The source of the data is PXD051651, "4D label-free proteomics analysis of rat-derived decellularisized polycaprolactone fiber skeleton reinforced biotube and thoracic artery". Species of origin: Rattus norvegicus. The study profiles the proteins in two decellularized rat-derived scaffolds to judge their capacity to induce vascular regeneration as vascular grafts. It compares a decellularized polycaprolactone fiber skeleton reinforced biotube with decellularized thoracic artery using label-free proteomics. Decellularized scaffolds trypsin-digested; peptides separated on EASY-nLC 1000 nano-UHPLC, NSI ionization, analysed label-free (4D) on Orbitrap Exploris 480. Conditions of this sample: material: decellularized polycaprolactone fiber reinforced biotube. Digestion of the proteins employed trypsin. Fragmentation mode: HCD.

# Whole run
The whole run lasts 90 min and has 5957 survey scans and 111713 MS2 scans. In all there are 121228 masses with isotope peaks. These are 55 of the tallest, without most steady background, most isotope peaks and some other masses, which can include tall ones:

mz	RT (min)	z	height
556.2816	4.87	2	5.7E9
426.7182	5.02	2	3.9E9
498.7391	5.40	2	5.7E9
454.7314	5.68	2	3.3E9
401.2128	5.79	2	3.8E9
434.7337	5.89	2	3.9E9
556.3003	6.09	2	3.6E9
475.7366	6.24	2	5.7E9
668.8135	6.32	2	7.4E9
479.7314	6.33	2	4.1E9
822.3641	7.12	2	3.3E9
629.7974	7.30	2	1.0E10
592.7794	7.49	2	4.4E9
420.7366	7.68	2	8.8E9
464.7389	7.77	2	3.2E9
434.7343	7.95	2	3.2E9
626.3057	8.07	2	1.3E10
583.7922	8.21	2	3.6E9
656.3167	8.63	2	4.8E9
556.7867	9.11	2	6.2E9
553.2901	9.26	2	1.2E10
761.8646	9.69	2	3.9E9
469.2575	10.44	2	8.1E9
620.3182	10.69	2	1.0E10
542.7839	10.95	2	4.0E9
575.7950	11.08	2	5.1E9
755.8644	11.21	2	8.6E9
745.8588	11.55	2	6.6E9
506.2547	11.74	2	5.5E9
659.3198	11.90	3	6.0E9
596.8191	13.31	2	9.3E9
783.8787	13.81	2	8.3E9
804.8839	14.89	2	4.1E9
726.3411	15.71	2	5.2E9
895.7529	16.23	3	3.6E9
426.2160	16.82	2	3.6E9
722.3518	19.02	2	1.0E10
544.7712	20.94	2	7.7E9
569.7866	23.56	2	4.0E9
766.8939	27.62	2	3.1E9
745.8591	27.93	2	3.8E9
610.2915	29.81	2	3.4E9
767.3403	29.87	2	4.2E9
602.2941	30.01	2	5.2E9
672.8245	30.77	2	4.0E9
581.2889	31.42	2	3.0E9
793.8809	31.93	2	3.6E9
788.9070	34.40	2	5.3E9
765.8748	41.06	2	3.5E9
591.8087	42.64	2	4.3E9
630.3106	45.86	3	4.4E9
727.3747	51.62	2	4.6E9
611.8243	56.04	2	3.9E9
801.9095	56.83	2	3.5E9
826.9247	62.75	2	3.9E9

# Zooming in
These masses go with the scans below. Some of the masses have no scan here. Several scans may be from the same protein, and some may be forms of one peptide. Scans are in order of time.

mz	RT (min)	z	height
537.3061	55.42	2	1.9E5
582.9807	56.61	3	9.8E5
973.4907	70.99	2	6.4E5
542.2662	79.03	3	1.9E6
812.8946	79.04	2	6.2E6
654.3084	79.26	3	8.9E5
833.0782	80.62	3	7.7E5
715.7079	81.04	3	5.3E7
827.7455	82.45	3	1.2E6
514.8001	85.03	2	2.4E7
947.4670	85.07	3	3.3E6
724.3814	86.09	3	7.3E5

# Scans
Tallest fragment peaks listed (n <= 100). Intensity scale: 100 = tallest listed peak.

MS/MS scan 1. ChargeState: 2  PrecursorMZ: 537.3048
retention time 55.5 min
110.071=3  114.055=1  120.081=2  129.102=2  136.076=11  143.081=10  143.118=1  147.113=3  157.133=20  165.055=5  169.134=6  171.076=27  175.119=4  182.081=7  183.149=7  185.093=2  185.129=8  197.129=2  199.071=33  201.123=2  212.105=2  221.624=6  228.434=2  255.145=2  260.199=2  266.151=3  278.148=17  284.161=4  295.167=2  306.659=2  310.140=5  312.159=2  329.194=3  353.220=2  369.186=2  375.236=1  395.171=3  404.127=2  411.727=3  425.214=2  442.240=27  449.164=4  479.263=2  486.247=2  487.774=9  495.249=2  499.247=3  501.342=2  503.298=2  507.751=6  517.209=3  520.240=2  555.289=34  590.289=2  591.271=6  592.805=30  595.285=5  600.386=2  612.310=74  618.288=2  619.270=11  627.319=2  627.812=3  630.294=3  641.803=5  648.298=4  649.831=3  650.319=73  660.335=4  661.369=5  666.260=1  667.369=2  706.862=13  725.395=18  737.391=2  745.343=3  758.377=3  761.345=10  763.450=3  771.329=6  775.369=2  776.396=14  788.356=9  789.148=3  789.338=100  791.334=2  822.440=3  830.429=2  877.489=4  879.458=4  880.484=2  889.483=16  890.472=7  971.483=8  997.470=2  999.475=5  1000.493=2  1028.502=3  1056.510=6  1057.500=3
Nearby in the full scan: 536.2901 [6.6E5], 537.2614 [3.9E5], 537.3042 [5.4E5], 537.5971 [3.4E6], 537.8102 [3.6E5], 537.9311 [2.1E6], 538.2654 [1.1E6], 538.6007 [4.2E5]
Top candidate: AIIDC[+57.0215]AGILK (prob. 90%)
Annotated peaks:
  129.102 y1-H2O+
  147.113 y1+
  157.133 a2+
  185.129 b2+
  260.199 y2+
  501.342 y5+
  661.369 y6+
  758.377 y7-H2O+
  776.396 y7+
  889.483 y8+

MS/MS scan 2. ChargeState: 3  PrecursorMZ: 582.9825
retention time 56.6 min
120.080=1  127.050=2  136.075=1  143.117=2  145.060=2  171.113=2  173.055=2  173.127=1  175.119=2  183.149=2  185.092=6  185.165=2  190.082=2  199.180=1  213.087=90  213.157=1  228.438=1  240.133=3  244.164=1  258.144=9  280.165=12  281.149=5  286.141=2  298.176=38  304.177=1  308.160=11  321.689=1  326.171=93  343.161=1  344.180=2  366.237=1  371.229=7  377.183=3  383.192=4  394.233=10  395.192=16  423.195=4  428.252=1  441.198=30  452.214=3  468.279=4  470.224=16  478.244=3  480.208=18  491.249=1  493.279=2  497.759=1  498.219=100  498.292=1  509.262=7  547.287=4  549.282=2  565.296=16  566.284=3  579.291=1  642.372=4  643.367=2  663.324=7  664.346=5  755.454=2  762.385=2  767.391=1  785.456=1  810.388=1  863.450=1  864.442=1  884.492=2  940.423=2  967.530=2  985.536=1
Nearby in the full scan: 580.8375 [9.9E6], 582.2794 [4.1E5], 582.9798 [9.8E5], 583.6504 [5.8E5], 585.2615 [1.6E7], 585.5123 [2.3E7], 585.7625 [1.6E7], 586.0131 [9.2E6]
Top candidate: FRPLQLETVNATMAR (prob. 90%)
Annotated peaks:
  120.080 F immonium
  175.119 y1+
  304.177 b2+
  321.689 b5++
  478.244 y4+
  493.279 b8++
  549.282 y5+
  642.372 b5+
  663.324 y6+
  755.454 b6+
  762.385 y7+
  863.450 y8+
  884.492 b7+
  967.530 b8-H2O+
  985.536 b8+

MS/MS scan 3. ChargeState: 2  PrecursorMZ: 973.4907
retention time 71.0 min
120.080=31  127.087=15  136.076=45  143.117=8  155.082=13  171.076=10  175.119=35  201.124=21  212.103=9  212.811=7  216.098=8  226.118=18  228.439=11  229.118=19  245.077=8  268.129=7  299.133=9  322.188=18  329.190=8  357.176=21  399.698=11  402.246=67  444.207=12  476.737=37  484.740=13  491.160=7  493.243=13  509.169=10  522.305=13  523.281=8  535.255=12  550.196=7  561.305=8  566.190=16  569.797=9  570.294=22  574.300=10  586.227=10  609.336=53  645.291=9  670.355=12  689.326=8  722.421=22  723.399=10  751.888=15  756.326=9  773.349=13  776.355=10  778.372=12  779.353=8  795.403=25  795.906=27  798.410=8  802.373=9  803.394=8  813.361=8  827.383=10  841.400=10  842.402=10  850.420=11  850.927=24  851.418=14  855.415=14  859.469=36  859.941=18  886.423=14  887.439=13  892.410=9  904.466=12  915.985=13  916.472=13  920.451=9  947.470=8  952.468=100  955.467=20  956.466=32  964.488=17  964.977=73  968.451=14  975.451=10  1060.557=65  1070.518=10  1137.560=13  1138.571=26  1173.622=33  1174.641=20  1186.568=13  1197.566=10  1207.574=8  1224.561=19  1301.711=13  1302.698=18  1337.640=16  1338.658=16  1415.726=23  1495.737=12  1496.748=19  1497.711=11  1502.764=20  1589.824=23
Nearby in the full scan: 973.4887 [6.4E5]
Top candidate: DLQSSNQLSNHISSLFR (prob. 99%)
Annotated peaks:
  120.080 F immonium
  175.119 y1+
  201.124 a2+
  216.098 internal QS
  229.118 b2+
  322.188 y2+
  357.176 b3+
  444.207 b4+
  522.305 y4+
  609.336 y5+
  645.291 b6+
  722.421 y6+
  751.888 y13++
  756.326 b7-NH3+
  773.349 b7+
  795.403 y14++
  795.906 y14++ 13C
  850.420 y15-H2O++
  850.927 y15-NH3++
  859.469 y7+
  886.423 b8+
  915.985 y16++
  964.488 precursor-H2O++
  964.977 precursor-NH3++
  1060.557 y9+
  1173.622 y10+
  1224.561 b11+
  1301.711 y11+
  1337.640 b12+
  1415.726 y12+
  1502.764 y13+
  1589.824 y14+

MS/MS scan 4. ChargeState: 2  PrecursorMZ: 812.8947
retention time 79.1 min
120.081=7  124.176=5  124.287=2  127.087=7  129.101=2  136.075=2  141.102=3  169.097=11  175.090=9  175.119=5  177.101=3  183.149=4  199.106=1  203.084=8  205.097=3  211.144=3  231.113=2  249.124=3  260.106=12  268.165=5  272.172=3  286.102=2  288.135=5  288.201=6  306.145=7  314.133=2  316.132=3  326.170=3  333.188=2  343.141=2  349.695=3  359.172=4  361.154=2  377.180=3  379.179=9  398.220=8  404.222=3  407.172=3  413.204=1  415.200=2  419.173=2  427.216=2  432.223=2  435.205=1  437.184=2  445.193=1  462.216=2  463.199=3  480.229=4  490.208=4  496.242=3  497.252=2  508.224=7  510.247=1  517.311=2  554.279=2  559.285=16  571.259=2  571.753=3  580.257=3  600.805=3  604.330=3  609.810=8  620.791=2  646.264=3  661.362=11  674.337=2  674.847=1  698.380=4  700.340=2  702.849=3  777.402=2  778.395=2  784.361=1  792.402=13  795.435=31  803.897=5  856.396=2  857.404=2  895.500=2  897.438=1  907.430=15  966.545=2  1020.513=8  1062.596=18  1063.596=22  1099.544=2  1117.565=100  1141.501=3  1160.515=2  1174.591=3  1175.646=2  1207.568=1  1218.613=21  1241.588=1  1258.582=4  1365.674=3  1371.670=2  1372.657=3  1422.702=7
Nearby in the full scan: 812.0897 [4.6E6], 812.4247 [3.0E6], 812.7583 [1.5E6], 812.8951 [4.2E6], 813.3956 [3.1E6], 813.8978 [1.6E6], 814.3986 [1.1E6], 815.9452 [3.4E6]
Top candidate: AMGFTPLDMGSLASAR (prob. 99%)
Annotated peaks:
  120.081 F immonium
  175.090 a2+
  175.119 y1+
  177.101 internal GF-CO
  183.149 internal PL-CO
  199.106 internal TP
  203.084 b2+
  205.097 internal GF
  211.144 internal PL
  231.113 internal FT-H2O
  249.124 internal FT
  260.106 b3+
  288.135 internal GFT-H2O
  306.145 internal GFT
  326.170 internal PLD
  333.188 y3+
  379.179 a4+
  404.222 y4+
  407.172 b4+
  427.216 internal TPLD
  437.184 internal MGFT
  480.229 a5+
  490.208 b5-H2O+
  508.224 b5+
  517.311 y5+
  559.285 y11++
  600.805 y12-H2O++
  609.810 y12++
  661.362 y7+
  674.337 y13-H2O++
  702.849 y14-H2O++
  792.402 y8+
  907.430 y9+
  1020.513 y10+
  1099.544 y11-H2O+
  1117.565 y11+
  1218.613 y12+
  1365.674 y13+
  1422.702 y14+

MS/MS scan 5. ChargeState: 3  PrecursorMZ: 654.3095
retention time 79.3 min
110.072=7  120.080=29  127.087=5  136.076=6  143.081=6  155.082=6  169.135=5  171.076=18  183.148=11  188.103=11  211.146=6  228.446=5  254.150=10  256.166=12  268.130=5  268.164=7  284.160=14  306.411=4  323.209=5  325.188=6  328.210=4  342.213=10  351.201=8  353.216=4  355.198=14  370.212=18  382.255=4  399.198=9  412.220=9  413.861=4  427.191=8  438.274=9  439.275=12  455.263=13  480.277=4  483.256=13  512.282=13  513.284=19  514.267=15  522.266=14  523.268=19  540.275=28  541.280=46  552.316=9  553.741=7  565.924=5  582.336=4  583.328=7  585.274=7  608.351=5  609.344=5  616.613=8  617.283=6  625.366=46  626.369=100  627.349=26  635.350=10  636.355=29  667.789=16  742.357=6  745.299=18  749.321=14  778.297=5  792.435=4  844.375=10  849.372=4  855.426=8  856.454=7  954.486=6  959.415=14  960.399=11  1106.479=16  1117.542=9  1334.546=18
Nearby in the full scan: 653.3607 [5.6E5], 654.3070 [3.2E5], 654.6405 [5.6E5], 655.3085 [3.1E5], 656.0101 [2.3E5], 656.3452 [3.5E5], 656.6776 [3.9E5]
Top candidate: LPGPVYPMFDVC[+57.0215]WHDK (prob. 99%)
Annotated peaks:
  110.072 H immonium
  120.080 F immonium
  136.076 Y immonium
  183.148 a2+
  211.146 b2+
  254.150 internal GPV
  268.164 b3+
  351.201 internal PGPV
  399.198 y3+
  514.267 internal PGPVY
  553.741 y8++
  585.274 y4+
  609.344 b6-H2O+
  616.613 y15+++
  627.349 b6+
  667.789 y10++
  745.299 y5+
  749.321 y11++
  844.375 y6+
  855.426 b8+
  959.415 y7+
  1106.479 y8+
  1117.542 b10+
  1334.546 y10+

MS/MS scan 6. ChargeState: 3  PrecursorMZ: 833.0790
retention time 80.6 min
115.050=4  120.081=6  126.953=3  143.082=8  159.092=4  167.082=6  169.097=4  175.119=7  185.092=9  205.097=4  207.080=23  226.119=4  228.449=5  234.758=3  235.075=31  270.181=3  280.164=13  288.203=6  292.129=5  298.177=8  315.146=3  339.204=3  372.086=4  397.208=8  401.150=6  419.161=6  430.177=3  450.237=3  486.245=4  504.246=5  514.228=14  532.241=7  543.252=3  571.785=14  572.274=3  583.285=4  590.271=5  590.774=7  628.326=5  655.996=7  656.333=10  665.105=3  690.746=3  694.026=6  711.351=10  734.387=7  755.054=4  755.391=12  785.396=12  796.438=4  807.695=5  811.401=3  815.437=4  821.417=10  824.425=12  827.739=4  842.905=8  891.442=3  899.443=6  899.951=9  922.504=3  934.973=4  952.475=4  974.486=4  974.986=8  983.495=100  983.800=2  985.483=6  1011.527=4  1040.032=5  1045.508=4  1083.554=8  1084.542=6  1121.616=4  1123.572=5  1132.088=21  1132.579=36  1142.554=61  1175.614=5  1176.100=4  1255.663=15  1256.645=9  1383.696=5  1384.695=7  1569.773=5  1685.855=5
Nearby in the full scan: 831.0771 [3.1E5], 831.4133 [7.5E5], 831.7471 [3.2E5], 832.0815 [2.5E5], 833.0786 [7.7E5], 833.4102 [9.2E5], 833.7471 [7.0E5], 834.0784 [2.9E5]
Top candidate: M[+15.9949]SPSLPALDWQLPSHSGPYELR (prob. 99%)
Annotated peaks:
  159.092 W immonium
  167.082 internal SP-H2O
  169.097 internal PA
  175.119 y1+
  185.092 internal SP
  207.080 a2+
  235.075 b2+
  280.164 internal PSL-H2O
  288.203 y2+
  298.177 internal PSL
  315.146 internal WQ
  339.204 internal QLP
  397.208 internal PALD
  401.150 b4-H2O+
  419.161 b4+
  504.246 a5+
  514.228 b5-H2O+
  532.241 b5+
  571.785 y10++
  583.285 internal PALDW
  628.326 y11++
  711.351 internal PALDWQ
  734.387 y6+
  755.054 y20+++
  785.396 y13++
  821.417 y7+
  842.905 y14++
  899.443 y15++
  899.951 y15++ 13C
  934.973 y16++
  974.486 y17-H2O++
  974.986 y17-NH3++
  983.495 y17++
  1040.032 y18++
  1045.508 y9+
  1083.554 y19++
  1123.572 y20-NH3++
  1132.088 y20++
  1142.554 y10+
  1175.614 y21++
  1255.663 y11+
  1383.696 y12+
  1384.695 y12+ 13C
  1569.773 y13+

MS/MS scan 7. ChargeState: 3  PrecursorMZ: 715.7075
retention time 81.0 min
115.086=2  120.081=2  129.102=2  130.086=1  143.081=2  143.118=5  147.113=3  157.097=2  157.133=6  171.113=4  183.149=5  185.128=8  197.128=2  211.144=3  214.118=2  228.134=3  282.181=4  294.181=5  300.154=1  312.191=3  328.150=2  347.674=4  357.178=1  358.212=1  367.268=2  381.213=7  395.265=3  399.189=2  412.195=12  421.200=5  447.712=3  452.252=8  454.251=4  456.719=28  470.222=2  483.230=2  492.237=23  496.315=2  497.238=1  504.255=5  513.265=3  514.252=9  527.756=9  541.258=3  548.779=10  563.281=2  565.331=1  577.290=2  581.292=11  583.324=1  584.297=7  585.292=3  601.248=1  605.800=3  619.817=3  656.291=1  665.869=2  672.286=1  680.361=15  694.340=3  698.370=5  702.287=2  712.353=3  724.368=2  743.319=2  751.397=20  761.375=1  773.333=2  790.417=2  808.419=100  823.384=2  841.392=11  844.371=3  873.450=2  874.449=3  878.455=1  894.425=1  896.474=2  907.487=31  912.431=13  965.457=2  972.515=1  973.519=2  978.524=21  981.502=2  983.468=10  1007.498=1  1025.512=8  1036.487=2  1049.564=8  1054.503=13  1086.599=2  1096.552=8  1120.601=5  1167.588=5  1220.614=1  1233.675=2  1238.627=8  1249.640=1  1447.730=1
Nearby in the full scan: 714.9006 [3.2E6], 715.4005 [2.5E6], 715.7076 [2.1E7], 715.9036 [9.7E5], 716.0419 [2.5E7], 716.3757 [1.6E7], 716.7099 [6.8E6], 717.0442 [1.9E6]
Top candidate: LAPITSDPTEAAAVGAVEASFK (prob. 99%)
Annotated peaks:
  115.086 internal AA-CO
  120.081 F immonium
  129.102 y1-H2O+
  130.086 y1-NH3+
  143.081 internal AA
  143.118 internal AV-CO
  147.113 y1+
  157.097 internal VG
  157.133 a2+
  171.113 internal AV
  183.149 internal PI-CO
  185.128 b2+
  211.144 internal PI
  214.118 internal AAA
  228.134 internal AVG
  282.181 b3+
  294.181 y2+
  300.154 internal AVE
  312.191 internal PIT
  328.150 internal PTE
  357.178 internal GAVE
  367.268 a4+
  381.213 y3+
  395.265 b4+
  399.189 internal PTEA
  452.252 y4+
  454.251 y9++
  470.222 internal PTEAA
  496.315 b5+
  514.252 internal PITSD
  541.258 internal PTEAAA
  563.281 y5-H2O+
  565.331 b6-H2O+
  581.292 y5+
  680.361 y6+
  698.370 b7+
  724.368 y15++
  751.397 y7+
  808.419 y8+
  878.455 b9-H2O+
  896.474 b9+
  907.487 y9+
  978.524 y10+
  1007.498 b10-H2O+
  1025.512 b10+
  1049.564 y11+
  1096.552 b11+
  1120.601 y12+
  1167.588 b12+
  1220.614 b13-H2O+
  1238.627 b13+
  1249.640 y13+
  1447.730 y15+

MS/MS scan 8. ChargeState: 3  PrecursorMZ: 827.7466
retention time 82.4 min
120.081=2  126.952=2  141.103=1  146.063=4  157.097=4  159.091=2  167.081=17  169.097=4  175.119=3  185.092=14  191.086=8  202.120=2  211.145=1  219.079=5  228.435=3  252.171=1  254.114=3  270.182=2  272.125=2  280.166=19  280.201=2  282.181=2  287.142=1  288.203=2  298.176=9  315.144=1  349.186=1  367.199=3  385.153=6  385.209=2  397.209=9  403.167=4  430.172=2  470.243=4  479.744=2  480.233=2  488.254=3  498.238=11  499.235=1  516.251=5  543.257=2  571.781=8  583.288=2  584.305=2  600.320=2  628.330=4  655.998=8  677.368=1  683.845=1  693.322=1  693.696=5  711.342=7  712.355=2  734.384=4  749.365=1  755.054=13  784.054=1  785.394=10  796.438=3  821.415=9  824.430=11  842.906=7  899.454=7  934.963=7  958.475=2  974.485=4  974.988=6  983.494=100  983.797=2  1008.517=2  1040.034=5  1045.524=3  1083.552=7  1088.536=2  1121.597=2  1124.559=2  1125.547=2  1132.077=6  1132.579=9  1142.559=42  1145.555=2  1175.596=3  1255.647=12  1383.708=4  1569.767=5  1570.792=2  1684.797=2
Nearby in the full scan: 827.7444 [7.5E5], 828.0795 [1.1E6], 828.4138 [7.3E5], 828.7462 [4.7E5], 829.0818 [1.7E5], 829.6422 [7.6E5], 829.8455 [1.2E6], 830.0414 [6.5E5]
Relative to scan 6, this peptide measures about 16.00 Da lighter. Shared peaks include scan 6's y15++, y16++, y17++, y18++, y19++, y20++, y20+++ and y21++. Shifted by that mass: that scan's b2+ to 219.079, b4+ to 403.167, b5+ to 516.251.
Top candidate: MSPSLPALDWQLPSHSGPYELR (prob. 99%)
Annotated peaks:
  141.103 internal PA-CO
  157.097 internal SP-CO
  159.091 W immonium
  167.081 internal SP-H2O
  169.097 internal PA
  175.119 y1+
  185.092 internal SP
  191.086 a2+
  211.145 internal LP
  219.079 b2+
  254.114 internal SPS-H2O
  272.125 internal SPS
  280.166 internal PSL-H2O
  282.181 internal LPA
  288.203 y2+
  298.176 internal PSL
  315.144 internal WQ
  385.153 b4-H2O+
  385.209 internal SPSL
  397.209 internal PALD
  403.167 b4+
  430.172 internal DWQ
  479.744 y8++
  488.254 a5+
  498.238 b5-H2O+
  516.251 b5+
  543.257 internal LDWQ
  571.781 y10++
  583.288 internal PALDW
  628.330 y11++
  677.368 y5+
  683.845 y12-NH3++
  711.342 internal PALDWQ
  734.384 y6+
  755.054 y20+++
  785.394 y13++
  821.415 y7+
  842.906 y14++
  899.454 y15++
  934.963 y16++
  958.475 y8+
  974.485 y17-H2O++
  974.988 y17-NH3++
  983.494 y17++
  1040.034 y18++
  1045.524 y9+
  1083.552 y19++
  1124.559 y10-H2O+
  1125.547 y10-NH3+
  1132.077 y20++
  1132.579 y20++ 13C
  1142.559 y10+
  1145.555 b21-NH3++
  1175.596 y21++
  1255.647 y11+
  1383.708 y12+
  1569.767 y13+
  1684.797 y14+

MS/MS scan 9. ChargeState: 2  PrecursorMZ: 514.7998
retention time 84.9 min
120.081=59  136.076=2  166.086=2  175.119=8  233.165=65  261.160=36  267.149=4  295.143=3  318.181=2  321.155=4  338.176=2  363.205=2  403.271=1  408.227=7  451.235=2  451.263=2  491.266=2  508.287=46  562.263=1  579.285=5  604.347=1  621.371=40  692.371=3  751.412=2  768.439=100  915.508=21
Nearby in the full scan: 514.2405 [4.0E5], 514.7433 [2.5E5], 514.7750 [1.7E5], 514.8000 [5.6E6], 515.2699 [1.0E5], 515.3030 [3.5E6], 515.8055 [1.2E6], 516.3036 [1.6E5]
Top candidate: LFFLGLYR (prob. 99%)
Annotated peaks:
  120.081 F immonium
  136.076 Y immonium
  175.119 y1+
  233.165 a2+
  261.160 b2+
  267.149 internal FF-CO
  295.143 internal FF
  318.181 internal FLG
  321.155 y2-NH3+
  408.227 b3+
  451.263 y3+
  491.266 y4-NH3+
  508.287 y4+
  604.347 y5-NH3+
  621.371 y5+
  751.412 y6-NH3+
  768.439 y6+
  915.508 y7+

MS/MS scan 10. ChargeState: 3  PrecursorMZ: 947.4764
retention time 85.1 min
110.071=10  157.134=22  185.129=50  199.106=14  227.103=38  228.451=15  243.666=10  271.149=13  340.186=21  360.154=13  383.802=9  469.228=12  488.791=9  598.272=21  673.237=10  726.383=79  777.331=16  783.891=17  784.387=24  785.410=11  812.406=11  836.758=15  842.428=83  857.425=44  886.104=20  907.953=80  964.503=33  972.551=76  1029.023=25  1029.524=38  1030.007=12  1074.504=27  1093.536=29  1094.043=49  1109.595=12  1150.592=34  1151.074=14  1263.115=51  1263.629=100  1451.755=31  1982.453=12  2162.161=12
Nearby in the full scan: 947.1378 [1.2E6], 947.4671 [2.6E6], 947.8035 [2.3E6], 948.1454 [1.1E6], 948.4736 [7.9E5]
Top candidate: ALMPELEELTFDPSSAHPSLVVSASGR (prob. 90%)
Annotated peaks:
  110.071 H immonium
  157.134 a2+
  185.129 b2+
  199.106 internal PE-CO
  227.103 internal PE
  340.186 internal PEL
  360.154 internal FDP
  469.228 internal PELE
  598.272 internal PELEE
  726.383 y15++
  783.891 y16++
  784.387 b7+
  857.425 y17++
  886.104 y25+++
  907.953 y18++
  964.503 y19++
  972.551 y10+
  1029.023 y20++
  1029.524 y20++ 13C
  1074.504 b20-H2O++
  1093.536 y21++
  1094.043 y21++ 13C
  1109.595 y11+
  1263.115 y24++
  1451.755 y15+

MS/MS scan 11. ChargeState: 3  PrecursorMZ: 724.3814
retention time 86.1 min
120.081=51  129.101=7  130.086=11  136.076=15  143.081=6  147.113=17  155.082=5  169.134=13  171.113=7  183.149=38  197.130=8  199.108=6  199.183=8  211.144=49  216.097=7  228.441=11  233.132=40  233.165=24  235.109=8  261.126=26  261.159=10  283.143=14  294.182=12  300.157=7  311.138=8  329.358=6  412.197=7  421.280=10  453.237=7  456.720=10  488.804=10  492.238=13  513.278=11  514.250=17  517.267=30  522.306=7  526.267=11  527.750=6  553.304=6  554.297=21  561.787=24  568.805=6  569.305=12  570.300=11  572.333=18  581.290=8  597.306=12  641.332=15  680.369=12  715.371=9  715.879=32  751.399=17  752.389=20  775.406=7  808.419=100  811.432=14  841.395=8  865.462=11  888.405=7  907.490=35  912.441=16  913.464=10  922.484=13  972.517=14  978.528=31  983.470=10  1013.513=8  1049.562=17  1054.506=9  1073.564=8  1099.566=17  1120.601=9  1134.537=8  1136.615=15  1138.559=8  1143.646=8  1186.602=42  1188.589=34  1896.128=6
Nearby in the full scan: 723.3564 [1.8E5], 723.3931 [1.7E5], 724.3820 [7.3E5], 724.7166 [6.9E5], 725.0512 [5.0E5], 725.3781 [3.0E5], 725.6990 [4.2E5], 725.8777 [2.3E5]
Compared with scan 7, this peptide measures about 26.02 Da heavier. Shared peaks include scan 7's y5+, y6+, y7+, y8+, y9+, y10+, y11+ and y12+. Shifted by that mass: scan 7's b2+ to 211.144, b4+ to 421.280, b9+ to 922.484.
Top candidate: [+26.0157]-LAPITSDPTEAAAVGAVEASFK (prob. 85%)
Annotated peaks:
  120.081 F immonium
  129.101 y1-H2O+
  130.086 y1-NH3+
  147.113 y1+
  183.149 a2+
  211.144 b2+
  294.182 y2+
  300.157 internal AVE
  421.280 b4+
  514.250 internal PITSD
  581.290 y5+
  680.369 y6+
  715.371 y15-H2O++
  751.399 y7+
  808.419 y8+
  907.490 y9+
  922.484 b9+
  978.528 y10+
  1049.562 y11+
  1120.601 y12+

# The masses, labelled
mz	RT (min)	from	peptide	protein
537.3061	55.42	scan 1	AIIDC[+57.0215]AGILK	Nfatc1
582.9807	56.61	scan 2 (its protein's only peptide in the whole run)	FRPLQLETVNATMAR	Recql (rests on one peptide)
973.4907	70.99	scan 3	DLQSSNQLSNHISSLFR	G6pdx
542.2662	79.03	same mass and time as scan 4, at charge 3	AMGFTPLDMGSLASAR	Steap3
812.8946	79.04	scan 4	AMGFTPLDMGSLASAR	Steap3
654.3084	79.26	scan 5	LPGPVYPMFDVC[+57.0215]WHDK	Trim72
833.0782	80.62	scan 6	M[+15.9949]SPSLPALDWQLPSHSGPYELR	Nfatc1
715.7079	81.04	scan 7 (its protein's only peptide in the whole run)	LAPITSDPTEAAAVGAVEASFK	Pkm (rests on one peptide)
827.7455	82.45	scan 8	MSPSLPALDWQLPSHSGPYELR	Nfatc1
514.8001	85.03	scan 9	LFFLGLYR	Kdelr3
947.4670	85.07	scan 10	ALMPELEELTFDPSSAHPSLVVSASGR	Trim72
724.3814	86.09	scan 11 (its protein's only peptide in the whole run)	[+26.0157]-LAPITSDPTEAAAVGAVEASFK	Pkm (rests on one peptide)

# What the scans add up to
- Scans 1, 6 and 8: 2 peptides of Nuclear factor of activated T-cells 1 (Nfatc1, A0ABK0LCC3). These scans cover residues 395-416 and 516-525 of its 983 residues.
- Scans 5 and 10: 2 peptides of Tripartite motif-containing protein 72 (Trim72, A0JPQ4). These scans cover residues 283-309 and 445-460 of its 477 residues.